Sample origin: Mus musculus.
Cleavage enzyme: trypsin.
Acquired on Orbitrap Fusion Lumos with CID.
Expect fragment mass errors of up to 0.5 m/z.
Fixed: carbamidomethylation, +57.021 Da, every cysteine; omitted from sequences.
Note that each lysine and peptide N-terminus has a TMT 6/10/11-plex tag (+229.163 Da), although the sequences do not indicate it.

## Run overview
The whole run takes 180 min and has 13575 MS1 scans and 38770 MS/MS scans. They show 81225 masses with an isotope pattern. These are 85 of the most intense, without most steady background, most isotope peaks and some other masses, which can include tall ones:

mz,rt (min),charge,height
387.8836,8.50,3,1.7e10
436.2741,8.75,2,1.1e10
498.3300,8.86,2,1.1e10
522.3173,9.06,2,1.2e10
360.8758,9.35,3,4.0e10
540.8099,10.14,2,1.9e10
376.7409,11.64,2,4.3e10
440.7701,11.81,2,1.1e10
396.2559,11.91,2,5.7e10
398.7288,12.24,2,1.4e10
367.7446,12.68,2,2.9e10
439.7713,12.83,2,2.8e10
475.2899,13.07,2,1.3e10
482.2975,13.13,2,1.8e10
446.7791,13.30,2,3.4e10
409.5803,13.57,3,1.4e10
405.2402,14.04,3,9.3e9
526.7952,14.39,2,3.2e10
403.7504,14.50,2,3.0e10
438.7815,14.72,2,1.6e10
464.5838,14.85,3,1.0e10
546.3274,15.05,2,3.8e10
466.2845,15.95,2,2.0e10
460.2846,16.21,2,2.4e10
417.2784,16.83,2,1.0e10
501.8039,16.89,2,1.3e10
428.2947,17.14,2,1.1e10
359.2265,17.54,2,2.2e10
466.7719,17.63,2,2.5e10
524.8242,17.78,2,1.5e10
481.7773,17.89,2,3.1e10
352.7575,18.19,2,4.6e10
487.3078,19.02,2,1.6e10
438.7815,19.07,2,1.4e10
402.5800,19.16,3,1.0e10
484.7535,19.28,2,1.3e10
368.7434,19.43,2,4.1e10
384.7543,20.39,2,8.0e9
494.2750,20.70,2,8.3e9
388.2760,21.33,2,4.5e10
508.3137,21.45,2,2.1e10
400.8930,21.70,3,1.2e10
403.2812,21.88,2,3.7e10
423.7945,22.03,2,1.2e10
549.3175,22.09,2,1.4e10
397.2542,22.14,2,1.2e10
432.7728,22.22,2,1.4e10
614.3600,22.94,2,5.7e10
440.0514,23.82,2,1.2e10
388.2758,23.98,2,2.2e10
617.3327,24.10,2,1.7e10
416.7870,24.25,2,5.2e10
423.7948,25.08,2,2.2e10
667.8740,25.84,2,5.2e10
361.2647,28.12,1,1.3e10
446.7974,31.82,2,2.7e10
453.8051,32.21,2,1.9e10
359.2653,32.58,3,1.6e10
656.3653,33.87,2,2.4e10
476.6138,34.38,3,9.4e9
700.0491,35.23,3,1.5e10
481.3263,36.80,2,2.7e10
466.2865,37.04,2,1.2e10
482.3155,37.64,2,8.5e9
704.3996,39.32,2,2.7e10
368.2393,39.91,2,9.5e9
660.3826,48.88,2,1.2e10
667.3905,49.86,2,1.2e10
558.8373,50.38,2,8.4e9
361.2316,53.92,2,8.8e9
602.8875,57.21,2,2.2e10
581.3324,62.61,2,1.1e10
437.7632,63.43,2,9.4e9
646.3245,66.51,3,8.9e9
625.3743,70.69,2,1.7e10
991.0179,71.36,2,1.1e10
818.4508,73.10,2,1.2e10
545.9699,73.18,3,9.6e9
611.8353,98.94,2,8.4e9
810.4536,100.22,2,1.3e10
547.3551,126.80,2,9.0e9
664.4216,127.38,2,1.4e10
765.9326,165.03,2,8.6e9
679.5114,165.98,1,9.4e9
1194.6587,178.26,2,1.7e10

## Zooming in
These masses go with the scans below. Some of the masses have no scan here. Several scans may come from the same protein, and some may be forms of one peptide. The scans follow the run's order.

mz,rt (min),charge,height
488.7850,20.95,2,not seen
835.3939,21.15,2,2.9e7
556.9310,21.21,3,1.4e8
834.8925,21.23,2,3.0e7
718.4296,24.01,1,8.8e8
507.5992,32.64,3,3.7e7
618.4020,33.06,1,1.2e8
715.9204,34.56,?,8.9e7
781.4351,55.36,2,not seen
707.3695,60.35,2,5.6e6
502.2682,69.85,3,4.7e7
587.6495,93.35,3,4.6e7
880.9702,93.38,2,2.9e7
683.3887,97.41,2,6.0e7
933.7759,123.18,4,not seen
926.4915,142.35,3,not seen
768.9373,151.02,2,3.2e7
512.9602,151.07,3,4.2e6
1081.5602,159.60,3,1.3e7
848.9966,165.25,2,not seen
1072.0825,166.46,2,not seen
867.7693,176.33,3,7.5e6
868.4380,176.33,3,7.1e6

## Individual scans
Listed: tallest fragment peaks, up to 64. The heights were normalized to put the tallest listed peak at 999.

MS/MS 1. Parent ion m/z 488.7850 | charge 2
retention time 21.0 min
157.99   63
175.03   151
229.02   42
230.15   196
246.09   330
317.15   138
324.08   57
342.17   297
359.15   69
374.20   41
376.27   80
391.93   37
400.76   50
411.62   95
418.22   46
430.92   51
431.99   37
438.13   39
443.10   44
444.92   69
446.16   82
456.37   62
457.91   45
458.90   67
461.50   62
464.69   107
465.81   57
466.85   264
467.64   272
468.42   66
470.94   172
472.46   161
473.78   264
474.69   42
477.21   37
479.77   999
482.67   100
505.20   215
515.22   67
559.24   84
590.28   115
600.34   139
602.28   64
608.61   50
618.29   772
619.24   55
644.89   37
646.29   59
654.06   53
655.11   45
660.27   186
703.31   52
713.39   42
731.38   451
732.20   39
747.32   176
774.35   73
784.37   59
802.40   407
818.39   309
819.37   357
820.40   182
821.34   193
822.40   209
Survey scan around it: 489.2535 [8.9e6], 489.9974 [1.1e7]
Sequence: STSLPSR (confidence 85%); alternatively STALEAR (confidence 5%)
More than one peptide fits the precursor and some of the fragments.
Protein: Polyunsaturated fatty acid lipoxygenase ALOX12 (Alox12, P39655)
Peak assignments, assuming the first:
- 157.99: y(1)-NH3
- 175.03: y(1)
- 317.15: b(1)
- 342.17: y(3)-NH3
- 359.15: y(3)
- 418.22: b(2)
- 477.21: a(3)
- 479.77: p-H2O++
- 505.20: b(3)
- 559.24: y(5)
- 590.28: a(4)
- 600.34: b(4)-H2O
- 618.29: b(4)
- 619.24: b(4) isotope
- 660.27: y(6)
- 774.35: a(6)
- 784.37: b(6)-H2O
- 802.40: b(6)

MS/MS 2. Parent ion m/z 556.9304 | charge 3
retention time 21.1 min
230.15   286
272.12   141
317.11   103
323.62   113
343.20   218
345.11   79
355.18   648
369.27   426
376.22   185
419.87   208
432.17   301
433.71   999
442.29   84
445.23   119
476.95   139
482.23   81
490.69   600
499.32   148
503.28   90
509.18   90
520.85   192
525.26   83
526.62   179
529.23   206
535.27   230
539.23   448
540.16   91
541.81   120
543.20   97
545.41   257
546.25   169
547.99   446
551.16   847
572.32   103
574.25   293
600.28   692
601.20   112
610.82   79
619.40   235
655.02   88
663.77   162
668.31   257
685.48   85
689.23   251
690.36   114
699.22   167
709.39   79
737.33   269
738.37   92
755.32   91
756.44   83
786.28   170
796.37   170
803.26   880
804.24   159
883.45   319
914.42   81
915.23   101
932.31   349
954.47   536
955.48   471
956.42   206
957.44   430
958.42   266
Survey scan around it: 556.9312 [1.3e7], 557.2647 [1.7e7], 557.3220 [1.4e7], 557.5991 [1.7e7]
Sequence: LPCHENQECPR (confidence 99%)
Protein: Isoform C of Fibulin-1 (Fbln1, Q08879-2)
Peak assignments:
- 272.12: y(2)
- 343.20: b(1)
- 345.11: y(5)++
- 369.27: b(4)++
- 432.17: y(3)
- 433.71: b(5)++
- 490.69: b(6)++
- 535.27: y(8)++
- 543.20: y(4)-H2O
- 551.16: p-H2O+++
- 572.32: a(3)
- 600.28: b(3)
- 601.20: b(3) isotope
- 619.40: b(8)++
- 663.77: y(10)++
- 689.23: y(5)
- 690.36: y(5) isotope
- 699.22: b(9)++
- 709.39: a(4)
- 737.33: b(4)
- 738.37: b(4) isotope
- 786.28: y(6)-NH3
- 803.26: y(6)
- 804.24: y(6) isotope
- 932.31: y(7)

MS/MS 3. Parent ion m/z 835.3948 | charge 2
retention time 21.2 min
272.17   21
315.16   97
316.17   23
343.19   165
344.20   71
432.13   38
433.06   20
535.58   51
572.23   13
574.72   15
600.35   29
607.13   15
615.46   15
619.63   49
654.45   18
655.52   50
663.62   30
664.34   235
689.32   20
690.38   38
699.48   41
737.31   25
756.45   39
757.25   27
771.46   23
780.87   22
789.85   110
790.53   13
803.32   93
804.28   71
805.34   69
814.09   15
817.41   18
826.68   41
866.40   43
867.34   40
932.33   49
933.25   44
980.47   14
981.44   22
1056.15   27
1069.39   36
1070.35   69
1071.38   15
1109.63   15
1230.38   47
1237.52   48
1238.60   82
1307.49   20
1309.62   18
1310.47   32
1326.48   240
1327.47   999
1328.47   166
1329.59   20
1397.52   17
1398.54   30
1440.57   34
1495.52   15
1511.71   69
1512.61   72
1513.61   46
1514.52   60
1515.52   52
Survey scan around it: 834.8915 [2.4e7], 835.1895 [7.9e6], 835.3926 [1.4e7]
Sequence: LPCHENQECPR via the M+1 peak (confidence 80%); alternatively LPCHEN[Deamidated]QECPR (confidence 10%); alternatively LPCHENQ[Deamidated]ECPR (confidence 10%)
The extra dalton could be deamidation or an isotope peak.
Protein: Isoform C of Fibulin-1 (Fbln1, Q08879-2)
Peak assignments, assuming the first:
- 272.17: y(2)
- 315.16: a(1)
- 343.19: b(1)
- 432.13: y(3)
- 600.35: b(3)
- 663.62: y(10)++
- 689.32: y(5)
- 737.31: b(4)
- 803.32: y(6)
- 866.40: b(5)
- 932.33: y(7)
- 980.47: b(6)
- 1069.39: y(8)
- 1237.52: b(8)
- 1326.48: y(10)
- 1397.52: b(9)

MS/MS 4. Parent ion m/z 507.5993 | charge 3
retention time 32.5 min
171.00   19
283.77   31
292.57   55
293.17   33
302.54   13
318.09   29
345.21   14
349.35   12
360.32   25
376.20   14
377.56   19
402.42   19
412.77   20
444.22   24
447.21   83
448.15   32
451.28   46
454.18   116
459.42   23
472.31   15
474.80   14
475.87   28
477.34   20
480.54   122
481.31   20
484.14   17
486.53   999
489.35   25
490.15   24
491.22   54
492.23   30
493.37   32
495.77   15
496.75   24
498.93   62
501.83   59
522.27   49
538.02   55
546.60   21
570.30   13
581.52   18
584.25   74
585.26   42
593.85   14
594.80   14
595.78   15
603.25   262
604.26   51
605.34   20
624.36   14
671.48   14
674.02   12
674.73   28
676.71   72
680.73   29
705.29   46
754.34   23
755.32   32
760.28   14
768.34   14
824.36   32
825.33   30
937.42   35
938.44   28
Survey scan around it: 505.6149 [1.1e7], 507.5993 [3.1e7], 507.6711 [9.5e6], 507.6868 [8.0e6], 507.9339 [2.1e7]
Sequence: M[Oxidation]NLYGIHSGQR (confidence 99%)
Protein: Tenascin XB (Tnxb, A0A5F8MPH8)
Peak assignments:
- 292.57: y(5)++
- 447.21: y(4)
- 448.15: y(4) isotope
- 459.42: y(8)++
- 491.22: b(2)
- 584.25: y(5)
- 754.34: y(7)
- 824.36: b(5)
- 937.42: b(6)

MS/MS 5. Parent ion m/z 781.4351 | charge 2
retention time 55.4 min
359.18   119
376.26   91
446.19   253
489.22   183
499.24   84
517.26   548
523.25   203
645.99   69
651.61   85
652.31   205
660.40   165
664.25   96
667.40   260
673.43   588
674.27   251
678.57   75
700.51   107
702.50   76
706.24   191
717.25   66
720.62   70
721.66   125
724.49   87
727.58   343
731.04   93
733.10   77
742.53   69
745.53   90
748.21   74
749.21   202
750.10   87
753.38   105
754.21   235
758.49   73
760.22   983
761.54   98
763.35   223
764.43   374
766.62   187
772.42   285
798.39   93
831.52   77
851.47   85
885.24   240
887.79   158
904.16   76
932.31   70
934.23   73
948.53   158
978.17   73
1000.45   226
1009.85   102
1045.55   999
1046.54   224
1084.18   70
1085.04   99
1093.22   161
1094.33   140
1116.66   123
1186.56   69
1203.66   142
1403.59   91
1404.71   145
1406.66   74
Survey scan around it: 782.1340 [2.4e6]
Sequence: unknown

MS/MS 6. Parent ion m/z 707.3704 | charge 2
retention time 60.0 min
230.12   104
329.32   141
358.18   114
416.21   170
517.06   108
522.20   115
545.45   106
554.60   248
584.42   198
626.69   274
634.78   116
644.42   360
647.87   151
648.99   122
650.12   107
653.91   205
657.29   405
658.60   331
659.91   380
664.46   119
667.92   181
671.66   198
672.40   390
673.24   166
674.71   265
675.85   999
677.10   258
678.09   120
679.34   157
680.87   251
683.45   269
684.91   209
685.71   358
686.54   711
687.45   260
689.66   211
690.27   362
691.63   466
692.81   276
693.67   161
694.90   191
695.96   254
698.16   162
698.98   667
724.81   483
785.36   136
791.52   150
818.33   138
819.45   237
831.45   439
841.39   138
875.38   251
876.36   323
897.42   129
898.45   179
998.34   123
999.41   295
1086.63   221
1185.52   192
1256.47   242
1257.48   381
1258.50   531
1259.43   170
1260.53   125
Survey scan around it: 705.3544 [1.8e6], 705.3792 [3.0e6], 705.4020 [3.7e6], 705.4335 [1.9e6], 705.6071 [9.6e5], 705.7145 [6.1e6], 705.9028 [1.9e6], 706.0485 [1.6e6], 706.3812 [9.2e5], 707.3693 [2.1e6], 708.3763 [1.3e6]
Sequence: GETGPFGPP[Oxidation]GPR (confidence 35%)
Protein: Collagen alpha-1(IV) chain (Col4a1, P02463), if the peptide is right
Peak assignments:
- 329.32: y(3)
- 416.21: b(2)
- 517.06: b(3)
- 522.20: y(5)-NH3
- 818.33: b(6)
- 875.38: b(7)
- 897.42: y(9)
- 998.34: y(10)

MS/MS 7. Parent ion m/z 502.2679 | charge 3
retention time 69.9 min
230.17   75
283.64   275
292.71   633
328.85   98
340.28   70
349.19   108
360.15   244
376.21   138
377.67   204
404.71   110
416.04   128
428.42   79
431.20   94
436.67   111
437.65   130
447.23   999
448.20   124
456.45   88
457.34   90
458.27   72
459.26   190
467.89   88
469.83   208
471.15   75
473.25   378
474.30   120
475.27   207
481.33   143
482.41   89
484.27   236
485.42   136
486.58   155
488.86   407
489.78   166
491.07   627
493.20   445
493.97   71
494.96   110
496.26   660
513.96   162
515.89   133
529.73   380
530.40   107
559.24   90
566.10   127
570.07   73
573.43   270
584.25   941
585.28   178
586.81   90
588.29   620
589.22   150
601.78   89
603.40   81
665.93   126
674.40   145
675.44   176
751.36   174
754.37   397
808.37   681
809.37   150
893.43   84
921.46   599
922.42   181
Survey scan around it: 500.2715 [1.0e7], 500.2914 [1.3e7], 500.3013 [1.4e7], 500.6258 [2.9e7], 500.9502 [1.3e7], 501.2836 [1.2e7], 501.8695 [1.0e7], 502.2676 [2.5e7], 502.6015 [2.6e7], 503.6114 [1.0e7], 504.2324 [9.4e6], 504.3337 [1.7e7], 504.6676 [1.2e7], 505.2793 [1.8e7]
Compared with scan 4, the neutral mass is about 15.99 Da lighter. Shared peaks include scan 4's y(4), y(5), y(5)++, y(7) and y(8)++. Shifted by that mass: scan 4's b(2) to 475.27, b(5) to 808.37, b(6) to 921.46.
Sequence: MNLYGIHSGQR (confidence 99%)
Protein: Tenascin XB (Tnxb, A0A5F8MPH8)
Peak assignments:
- 292.71: y(5)++
- 340.28: y(6)-H2O++
- 349.19: y(6)++
- 360.15: y(3)
- 377.67: y(7)++
- 404.71: b(5)++
- 447.23: y(4)
- 448.20: y(4) isotope
- 459.26: y(8)++
- 475.27: b(2)
- 496.26: p-H2O+++
- 515.89: y(9)++
- 529.73: b(7)++
- 573.43: b(8)++
- 584.25: y(5)
- 585.28: y(5) isotope
- 588.29: b(3)
- 589.22: b(3) isotope
- 601.78: b(9)++
- 665.93: b(10)++
- 751.36: b(4)
- 754.37: y(7)
- 808.37: b(5)
- 809.37: b(5) isotope
- 921.46: b(6)
- 922.42: b(6) isotope

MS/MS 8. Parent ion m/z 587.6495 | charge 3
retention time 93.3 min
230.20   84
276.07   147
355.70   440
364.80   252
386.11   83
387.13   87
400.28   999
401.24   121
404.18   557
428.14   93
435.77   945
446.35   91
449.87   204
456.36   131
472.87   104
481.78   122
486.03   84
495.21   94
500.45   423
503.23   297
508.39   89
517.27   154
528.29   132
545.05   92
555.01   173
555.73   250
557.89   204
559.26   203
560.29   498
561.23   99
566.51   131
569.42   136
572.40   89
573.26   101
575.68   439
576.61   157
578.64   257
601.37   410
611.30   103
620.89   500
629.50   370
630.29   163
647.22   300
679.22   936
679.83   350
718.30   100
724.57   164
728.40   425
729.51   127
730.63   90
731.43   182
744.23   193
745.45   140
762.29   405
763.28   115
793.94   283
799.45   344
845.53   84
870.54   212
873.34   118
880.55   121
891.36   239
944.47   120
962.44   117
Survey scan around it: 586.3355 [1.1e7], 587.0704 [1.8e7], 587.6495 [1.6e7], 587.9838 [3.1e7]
Sequence: NALTVAAEDSGVQTR (confidence 99%)
Protein: Supervillin (Svil, Q8K4L3)
Peak assignments:
- 276.07: y(2)
- 387.13: y(3)-NH3 or a(2)
- 404.18: y(3)
- 435.77: b(7)++
- 446.35: y(8)++
- 481.78: y(9)++
- 500.45: b(8)++
- 503.23: y(4)
- 517.27: y(10)++
- 528.29: b(3)
- 557.89: b(9)++ or y(11)-H2O++
- 560.29: y(5)
- 561.23: y(5) isotope
- 601.37: b(10)++
- 611.30: b(4)-H2O
- 620.89: b(11)-H2O++
- 647.22: y(6)
- 679.22: b(12)++
- 728.40: b(5)
- 729.51: b(5) isotope
- 762.29: y(7)
- 763.28: y(7) isotope
- 793.94: b(14)++
- 799.45: b(6)
- 870.54: b(7)
- 891.36: y(8)
- 962.44: y(9)

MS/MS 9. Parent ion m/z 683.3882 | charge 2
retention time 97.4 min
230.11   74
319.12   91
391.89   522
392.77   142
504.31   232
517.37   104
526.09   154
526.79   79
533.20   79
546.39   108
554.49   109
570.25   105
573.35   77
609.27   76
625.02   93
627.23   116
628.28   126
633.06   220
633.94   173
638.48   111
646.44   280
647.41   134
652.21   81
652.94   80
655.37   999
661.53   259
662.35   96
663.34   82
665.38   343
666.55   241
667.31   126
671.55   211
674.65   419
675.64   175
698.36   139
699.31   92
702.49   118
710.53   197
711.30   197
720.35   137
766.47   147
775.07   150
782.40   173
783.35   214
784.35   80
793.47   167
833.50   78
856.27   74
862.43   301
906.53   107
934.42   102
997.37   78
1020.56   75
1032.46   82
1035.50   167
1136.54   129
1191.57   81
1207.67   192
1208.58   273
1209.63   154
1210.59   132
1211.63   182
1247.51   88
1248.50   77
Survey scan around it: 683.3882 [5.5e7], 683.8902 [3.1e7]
Sequence: TTTIFLNGNR (confidence 90%)
Protein: Tenascin XB (Tnxb, A0A5F8MPH8)
Peak assignments:
- 533.20: b(3)
- 573.35: y(5)
- 628.28: b(4)-H2O
- 646.44: b(4)
- 647.41: b(4) isotope
- 674.65: p-H2O++
- 720.35: y(6)
- 793.47: b(5)
- 833.50: y(7)
- 906.53: b(6)
- 934.42: y(8)
- 1020.56: b(7)
- 1035.50: y(9)
- 1191.57: b(9)

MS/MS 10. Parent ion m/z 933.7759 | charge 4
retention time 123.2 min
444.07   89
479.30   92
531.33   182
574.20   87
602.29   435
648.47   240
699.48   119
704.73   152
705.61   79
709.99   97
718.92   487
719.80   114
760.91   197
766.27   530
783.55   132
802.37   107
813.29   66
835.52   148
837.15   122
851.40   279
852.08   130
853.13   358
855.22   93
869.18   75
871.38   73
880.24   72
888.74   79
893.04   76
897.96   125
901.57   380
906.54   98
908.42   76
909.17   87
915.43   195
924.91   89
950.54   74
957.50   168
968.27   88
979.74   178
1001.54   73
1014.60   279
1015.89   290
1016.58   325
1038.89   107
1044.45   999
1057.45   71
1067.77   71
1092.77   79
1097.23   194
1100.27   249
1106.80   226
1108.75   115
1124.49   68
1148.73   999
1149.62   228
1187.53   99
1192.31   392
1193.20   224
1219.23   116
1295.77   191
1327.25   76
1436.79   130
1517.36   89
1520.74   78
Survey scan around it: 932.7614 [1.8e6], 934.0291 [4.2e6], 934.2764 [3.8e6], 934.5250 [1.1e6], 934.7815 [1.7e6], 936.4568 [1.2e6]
Sequence: DVSAPPPVSKPPAPTQPSPQPQIPCPARK (confidence 99%)
Protein: Pyruvate dehydrogenase protein X component, mitochondrial (Pdhx, Q8BKZ9)
Peak assignments:
- 444.07: b(2)
- 479.30: y(6)++
- 531.33: b(3)
- 602.29: b(4)
- 648.47: y(9)++
- 699.48: b(5)
- 718.92: b(10)++
- 760.91: y(11)++
- 766.27: y(19)+++
- 851.40: b(13)++
- 853.13: y(13)++
- 950.54: b(15)++
- 957.50: y(6)
- 979.74: y(23)+++
- 1014.60: b(16)++
- 1015.89: y(16)++
- 1044.45: y(25)+++
- 1097.23: y(27)+++
- 1100.27: y(18)++
- 1106.80: b(18)++
- 1148.73: y(19)++
- 1219.23: b(20)++
- 1295.77: y(9)
- 1327.25: y(20)++
- 1436.79: b(10) or b(24)++
- 1520.74: y(11)

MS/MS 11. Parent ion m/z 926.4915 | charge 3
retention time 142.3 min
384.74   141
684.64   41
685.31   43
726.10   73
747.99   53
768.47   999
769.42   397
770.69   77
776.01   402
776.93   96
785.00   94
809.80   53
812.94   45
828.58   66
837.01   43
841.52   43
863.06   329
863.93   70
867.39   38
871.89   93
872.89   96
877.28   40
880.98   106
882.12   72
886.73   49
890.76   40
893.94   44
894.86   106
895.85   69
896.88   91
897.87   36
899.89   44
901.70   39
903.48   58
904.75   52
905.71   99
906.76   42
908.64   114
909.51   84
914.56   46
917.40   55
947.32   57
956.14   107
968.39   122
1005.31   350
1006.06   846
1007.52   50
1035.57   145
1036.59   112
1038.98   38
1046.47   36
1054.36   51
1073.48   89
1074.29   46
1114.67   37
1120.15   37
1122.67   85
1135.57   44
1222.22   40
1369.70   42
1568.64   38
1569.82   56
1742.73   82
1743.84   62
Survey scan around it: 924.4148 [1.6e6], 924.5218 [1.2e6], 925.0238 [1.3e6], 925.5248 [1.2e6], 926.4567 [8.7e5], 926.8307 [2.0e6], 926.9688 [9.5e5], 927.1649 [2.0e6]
Sequence: M[Oxidation]PDEPEEPVVTVSSPAVPPPTK (confidence 90%)
Protein: Bromodomain-containing protein 4 (Brd4, Q9ESU6)
Peak assignments:
- 384.74: y(5)++
- 768.47: y(5)
- 769.42: y(5) isotope
- 776.01: b(12)-H2O++
- 785.00: b(12)++
- 828.58: b(13)++
- 863.06: b(14)-H2O++
- 871.89: b(14)++
- 908.64: y(16)-H2O++
- 956.14: b(16)++
- 1005.31: b(17)++
- 1035.57: y(8)
- 1036.59: y(8) isotope
- 1073.48: b(7)
- 1074.29: b(7) isotope
- 1122.67: y(9)
- 1568.64: b(12)
- 1742.73: b(14)
- 1743.84: b(14) isotope

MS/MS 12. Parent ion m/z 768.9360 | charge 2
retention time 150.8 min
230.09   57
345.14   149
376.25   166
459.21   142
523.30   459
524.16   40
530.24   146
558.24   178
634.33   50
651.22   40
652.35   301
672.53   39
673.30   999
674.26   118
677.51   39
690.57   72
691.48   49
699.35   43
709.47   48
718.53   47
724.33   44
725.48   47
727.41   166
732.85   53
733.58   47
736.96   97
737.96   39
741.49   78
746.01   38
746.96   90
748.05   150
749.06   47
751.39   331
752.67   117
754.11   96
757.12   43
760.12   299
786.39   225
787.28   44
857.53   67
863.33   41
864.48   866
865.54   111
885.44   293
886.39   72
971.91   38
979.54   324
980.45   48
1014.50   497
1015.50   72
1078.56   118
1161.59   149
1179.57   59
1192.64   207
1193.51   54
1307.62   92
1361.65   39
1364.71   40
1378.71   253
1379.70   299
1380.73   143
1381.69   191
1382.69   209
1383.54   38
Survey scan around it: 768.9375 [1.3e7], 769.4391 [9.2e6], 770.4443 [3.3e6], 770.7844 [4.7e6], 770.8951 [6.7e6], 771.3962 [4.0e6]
Sequence: DNVDLVEFK (confidence 99%)
Protein: Arylamine N-acetyltransferase 2 (Nat2, P50295)
Peak assignments:
- 345.14: b(1)
- 376.25: y(1)
- 459.21: b(2)
- 523.30: y(2)
- 524.16: y(2) isotope
- 530.24: a(3)
- 558.24: b(3)
- 634.33: y(3)-H2O
- 652.35: y(3)
- 673.30: b(4)
- 674.26: b(4) isotope
- 751.39: y(4)
- 760.12: p-H2O++
- 786.39: b(5)
- 787.28: b(5) isotope
- 857.53: a(6)
- 864.48: y(5)
- 865.54: y(5) isotope
- 885.44: b(6)
- 886.39: b(6) isotope
- 979.54: y(6)
- 980.45: y(6) isotope
- 1014.50: b(7)
- 1015.50: b(7) isotope
- 1078.56: y(7)
- 1161.59: b(8)
- 1192.64: y(8)
- 1193.51: y(8) isotope

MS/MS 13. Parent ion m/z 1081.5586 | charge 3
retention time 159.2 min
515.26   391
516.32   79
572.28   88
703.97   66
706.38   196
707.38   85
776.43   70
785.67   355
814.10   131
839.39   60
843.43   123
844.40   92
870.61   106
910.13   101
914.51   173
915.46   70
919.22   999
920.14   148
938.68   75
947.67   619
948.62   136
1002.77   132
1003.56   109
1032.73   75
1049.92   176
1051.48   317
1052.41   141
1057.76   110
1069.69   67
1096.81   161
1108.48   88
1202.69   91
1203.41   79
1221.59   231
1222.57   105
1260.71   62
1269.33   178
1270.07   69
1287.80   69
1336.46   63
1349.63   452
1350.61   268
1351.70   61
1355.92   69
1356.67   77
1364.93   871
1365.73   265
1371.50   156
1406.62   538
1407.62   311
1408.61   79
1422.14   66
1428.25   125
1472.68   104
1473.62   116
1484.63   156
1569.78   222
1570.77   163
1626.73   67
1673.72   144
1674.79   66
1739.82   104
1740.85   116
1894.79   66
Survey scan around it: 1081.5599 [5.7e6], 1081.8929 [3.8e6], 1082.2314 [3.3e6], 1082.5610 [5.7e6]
Sequence: GLDGPP[Oxidation]GPDGLQGPP[Oxidation]GPP[Oxidation]GTTSVAHGFLITR (confidence 70%)
Protein: a variant or close relative of Collagen alpha-1(IV) chain (Col4a1, P02463), if the peptide is right
Peak assignments:
- 515.26: b(3)
- 516.32: b(3) isotope
- 572.28: b(4)
- 703.97: b(13)++
- 706.38: y(6)
- 707.38: y(6) isotope
- 776.43: y(15)-H2O++
- 785.67: y(15)++
- 814.10: y(16)++
- 839.39: b(7)
- 843.43: y(7)
- 870.61: y(17)++
- 910.13: y(18)-H2O++ or y(28)+++
- 914.51: y(8)
- 915.46: y(8) isotope
- 919.22: y(18)++
- 938.68: y(19)-H2O++
- 947.67: y(19)++
- 1051.48: b(9)
- 1052.41: b(9) isotope
- 1096.81: y(22)++
- 1108.48: b(10)
- 1202.69: y(24)++
- 1221.59: b(11)
- 1222.57: b(11) isotope
- 1269.33: b(25)++
- 1287.80: y(26)++
- 1336.46: y(27)++
- 1349.63: b(12)
- 1350.61: b(12) isotope
- 1364.93: y(28)++
- 1371.50: b(27)++
- 1406.62: b(13)
- 1407.62: b(13) isotope
- 1422.14: y(29)++
- 1472.68: y(14)
- 1473.62: y(14) isotope
- 1484.63: b(29)++
- 1569.78: y(15)
- 1570.77: y(15) isotope
- 1626.73: y(16)
- 1673.72: b(16)
- 1674.79: b(16) isotope
- 1739.82: y(17)
- 1740.85: y(17) isotope

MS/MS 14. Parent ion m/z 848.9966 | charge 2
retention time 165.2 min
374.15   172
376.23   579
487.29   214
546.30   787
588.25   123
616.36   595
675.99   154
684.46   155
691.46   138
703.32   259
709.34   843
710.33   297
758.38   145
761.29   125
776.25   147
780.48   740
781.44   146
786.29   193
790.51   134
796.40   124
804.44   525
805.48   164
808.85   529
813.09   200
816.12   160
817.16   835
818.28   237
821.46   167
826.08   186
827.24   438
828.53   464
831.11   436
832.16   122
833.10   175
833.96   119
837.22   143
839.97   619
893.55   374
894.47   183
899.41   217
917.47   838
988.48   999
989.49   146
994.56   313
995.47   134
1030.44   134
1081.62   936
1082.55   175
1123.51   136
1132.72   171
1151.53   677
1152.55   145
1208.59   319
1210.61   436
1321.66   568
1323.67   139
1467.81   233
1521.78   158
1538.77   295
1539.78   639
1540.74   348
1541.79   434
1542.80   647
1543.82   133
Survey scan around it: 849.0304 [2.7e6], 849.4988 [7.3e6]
Sequence: GSLESTLAYGLK (confidence 99%)
Protein: Peripherin-2 (Prph2, P15499)
Peak assignments:
- 374.15: b(2)
- 376.23: y(1)
- 487.29: b(3)
- 546.30: y(3)
- 588.25: a(4)
- 616.36: b(4)
- 691.46: y(4)-H2O
- 703.32: b(5)
- 709.34: y(4)
- 710.33: y(4) isotope
- 780.48: y(5)
- 781.44: y(5) isotope
- 786.29: b(6)-H2O
- 804.44: b(6)
- 805.48: b(6) isotope
- 839.97: p-H2O++
- 893.55: y(6)
- 894.47: y(6) isotope
- 899.41: b(7)-H2O
- 917.47: b(7)
- 988.48: b(8)
- 989.49: b(8) isotope
- 994.56: y(7)
- 995.47: y(7) isotope
- 1081.62: y(8)
- 1082.55: y(8) isotope
- 1151.53: b(9)
- 1152.55: b(9) isotope
- 1208.59: b(10)
- 1210.61: y(9)
- 1321.66: b(11)
- 1323.67: y(10)

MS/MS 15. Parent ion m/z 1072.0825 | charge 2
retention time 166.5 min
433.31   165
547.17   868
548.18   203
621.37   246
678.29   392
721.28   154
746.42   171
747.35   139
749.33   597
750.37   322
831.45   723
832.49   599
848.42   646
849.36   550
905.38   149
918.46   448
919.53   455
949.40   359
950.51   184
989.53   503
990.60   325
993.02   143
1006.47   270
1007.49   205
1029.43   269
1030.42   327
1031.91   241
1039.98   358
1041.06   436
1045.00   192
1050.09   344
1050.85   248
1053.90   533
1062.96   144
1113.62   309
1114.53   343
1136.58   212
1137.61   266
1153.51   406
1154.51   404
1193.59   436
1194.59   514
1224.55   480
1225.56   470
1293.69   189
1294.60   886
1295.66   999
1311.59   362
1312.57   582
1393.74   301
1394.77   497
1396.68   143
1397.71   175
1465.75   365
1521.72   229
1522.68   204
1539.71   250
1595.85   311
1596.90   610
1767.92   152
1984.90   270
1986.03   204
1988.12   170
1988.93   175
Sequence: TTDMAVTGFASPLSTGK via the M+1 peak (confidence 99%)
Protein: Collagen alpha-1(XV) chain (Col15a1, O35206)
Peak assignments:
- 433.31: y(2)
- 547.17: b(3)
- 548.18: b(3) isotope
- 621.37: y(4)
- 678.29: b(4)
- 721.28: a(5)
- 749.33: b(5)
- 750.37: b(5) isotope
- 831.45: y(6)
- 848.42: b(6)
- 918.46: y(7)
- 949.40: b(7)
- 950.51: b(7) isotope
- 989.53: y(8)
- 990.60: y(8) isotope
- 1006.47: b(8)
- 1007.49: b(8) isotope
- 1136.58: y(9)
- 1153.51: b(9)
- 1193.59: y(10)
- 1224.55: b(10)
- 1293.69: b(11)-H2O
- 1294.60: y(11)
- 1311.59: b(11)
- 1393.74: y(12)
- 1521.72: b(13)
- 1522.68: b(13) isotope
- 1595.85: y(14)

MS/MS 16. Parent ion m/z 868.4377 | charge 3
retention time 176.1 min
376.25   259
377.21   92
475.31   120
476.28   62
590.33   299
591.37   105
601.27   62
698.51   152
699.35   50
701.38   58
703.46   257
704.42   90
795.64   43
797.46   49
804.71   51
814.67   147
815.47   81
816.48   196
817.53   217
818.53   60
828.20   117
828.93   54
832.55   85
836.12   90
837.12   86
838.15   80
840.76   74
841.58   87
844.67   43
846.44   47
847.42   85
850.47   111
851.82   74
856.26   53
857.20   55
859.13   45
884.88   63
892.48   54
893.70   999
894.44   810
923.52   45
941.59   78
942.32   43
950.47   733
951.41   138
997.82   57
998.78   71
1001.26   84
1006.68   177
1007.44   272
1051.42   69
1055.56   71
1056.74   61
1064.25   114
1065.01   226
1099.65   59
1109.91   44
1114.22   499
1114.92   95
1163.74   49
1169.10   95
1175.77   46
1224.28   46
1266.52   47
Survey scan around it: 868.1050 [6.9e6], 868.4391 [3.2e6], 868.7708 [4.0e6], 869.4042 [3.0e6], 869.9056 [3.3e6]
Sequence: CEM[Oxidation]EQQSQEYNILLDVK via the M+2 peak (confidence 70%); alternatively CEM[Oxidation]EQQSQEYN[Deamidated]ILLDVK via the M+1 peak (confidence 20%)
The extra dalton could be deamidation or an isotope peak.
Protein: Keratin, type I cytoskeletal 16 (Krt16, Q9Z2K1) (or a close relative)
Peak assignments, assuming the first:
- 376.25: y(1)
- 377.21: y(1) isotope
- 475.31: y(2)
- 590.33: y(3)
- 591.37: y(3) isotope
- 698.51: b(9)++
- 703.46: y(4)
- 704.42: y(4) isotope
- 816.48: y(5)
- 893.70: b(12)++
- 1006.68: b(14)++
- 1051.42: b(6)
- 1064.25: b(15)++
- 1266.52: b(8)

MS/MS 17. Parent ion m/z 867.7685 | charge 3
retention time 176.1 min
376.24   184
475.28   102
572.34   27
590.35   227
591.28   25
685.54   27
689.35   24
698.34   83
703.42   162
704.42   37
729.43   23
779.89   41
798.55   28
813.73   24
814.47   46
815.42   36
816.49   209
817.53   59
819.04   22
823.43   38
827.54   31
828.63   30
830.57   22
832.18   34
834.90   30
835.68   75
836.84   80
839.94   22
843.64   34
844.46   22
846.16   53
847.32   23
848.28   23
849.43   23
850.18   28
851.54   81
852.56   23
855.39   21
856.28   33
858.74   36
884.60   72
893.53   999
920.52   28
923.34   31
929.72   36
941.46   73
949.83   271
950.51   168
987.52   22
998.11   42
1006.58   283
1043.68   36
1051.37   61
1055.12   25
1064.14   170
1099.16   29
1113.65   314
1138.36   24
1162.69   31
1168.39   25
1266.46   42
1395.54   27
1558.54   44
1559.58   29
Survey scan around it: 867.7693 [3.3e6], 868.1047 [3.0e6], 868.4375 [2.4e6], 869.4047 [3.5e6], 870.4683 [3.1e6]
Sequence: CEM[Oxidation]EQQSQEYNILLDVK (confidence 99%)
Protein: Keratin, type I cytoskeletal 16 (Krt16, Q9Z2K1) (or a close relative)
Peak assignments:
- 376.24: y(1)
- 475.28: y(2)
- 572.34: y(3)-H2O
- 590.35: y(3)
- 591.28: y(3) isotope
- 698.34: b(9)++
- 703.42: y(4)
- 704.42: y(4) isotope
- 779.89: b(10)++
- 798.55: y(5)-H2O
- 816.49: y(5)
- 817.53: y(5) isotope
- 836.84: b(11)++
- 839.94: y(12)++
- 893.53: b(12)++
- 923.34: b(5)
- 929.72: y(6)
- 949.83: b(13)++
- 1006.58: b(14)++
- 1043.68: y(7)
- 1051.37: b(6)
- 1064.14: b(15)++
- 1113.65: b(16)++
- 1138.36: b(7)
- 1266.46: b(8)
- 1395.54: b(9)
- 1558.54: b(10)
- 1559.58: b(10) isotope

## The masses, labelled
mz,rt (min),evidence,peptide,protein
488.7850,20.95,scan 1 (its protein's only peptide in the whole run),STSLPSR,Alox12 (rests on one peptide)
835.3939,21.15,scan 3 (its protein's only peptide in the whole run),LPCHENQECPR via the M+1 peak (uncertain),Fbln1 (rests on one peptide)
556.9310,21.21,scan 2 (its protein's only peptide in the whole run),LPCHENQECPR,Fbln1 (rests on one peptide)
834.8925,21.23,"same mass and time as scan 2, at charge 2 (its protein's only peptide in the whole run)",LPCHENQECPR,Fbln1 (rests on one peptide)
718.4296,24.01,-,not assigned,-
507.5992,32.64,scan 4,M[Oxidation]NLYGIHSGQR,Tnxb
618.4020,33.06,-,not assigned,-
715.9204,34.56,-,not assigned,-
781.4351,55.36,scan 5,not assigned,-
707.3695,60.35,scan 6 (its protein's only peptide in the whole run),GETGPFGPP[Oxidation]GPR (only a guess),"Col4a1, if the peptide is right (rests on one peptide)"
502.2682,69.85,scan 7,MNLYGIHSGQR,Tnxb
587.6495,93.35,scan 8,NALTVAAEDSGVQTR,Svil
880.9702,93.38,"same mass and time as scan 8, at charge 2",NALTVAAEDSGVQTR,Svil
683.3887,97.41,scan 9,TTTIFLNGNR,Tnxb
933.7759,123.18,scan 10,DVSAPPPVSKPPAPTQPSPQPQIPCPARK,Pdhx
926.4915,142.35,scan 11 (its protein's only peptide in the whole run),M[Oxidation]PDEPEEPVVTVSSPAVPPPTK,Brd4 (rests on one peptide)
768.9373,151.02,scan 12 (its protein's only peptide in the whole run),DNVDLVEFK,Nat2 (rests on one peptide)
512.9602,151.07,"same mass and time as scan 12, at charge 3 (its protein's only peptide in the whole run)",DNVDLVEFK,Nat2 (rests on one peptide)
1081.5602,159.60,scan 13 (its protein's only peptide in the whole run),GLDGPP[Oxidation]GPDGLQGPP[Oxidation]GPP[Oxidation]GTTSVAHGFLITR (uncertain),"a variant or close relative of Col4a1, if the peptide is right (rests on one peptide)"
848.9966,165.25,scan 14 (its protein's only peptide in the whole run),GSLESTLAYGLK,Prph2 (rests on one peptide)
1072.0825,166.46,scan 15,TTDMAVTGFASPLSTGK via the M+1 peak,Col15a1
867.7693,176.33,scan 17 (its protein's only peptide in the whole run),CEM[Oxidation]EQQSQEYNILLDVK,Krt16 (or a close relative) (rests on one peptide)
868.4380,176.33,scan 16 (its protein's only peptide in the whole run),CEM[Oxidation]EQQSQEYNILLDVK via the M+2 peak (uncertain),Krt16 (or a close relative) (rests on one peptide)

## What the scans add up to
- Scans 4, 7 and 9: 2 peptides of Tenascin XB (Tnxb, A0A5F8MPH8). These scans cover residues 1661-1671 and 4155-4164 of its 4356 residues.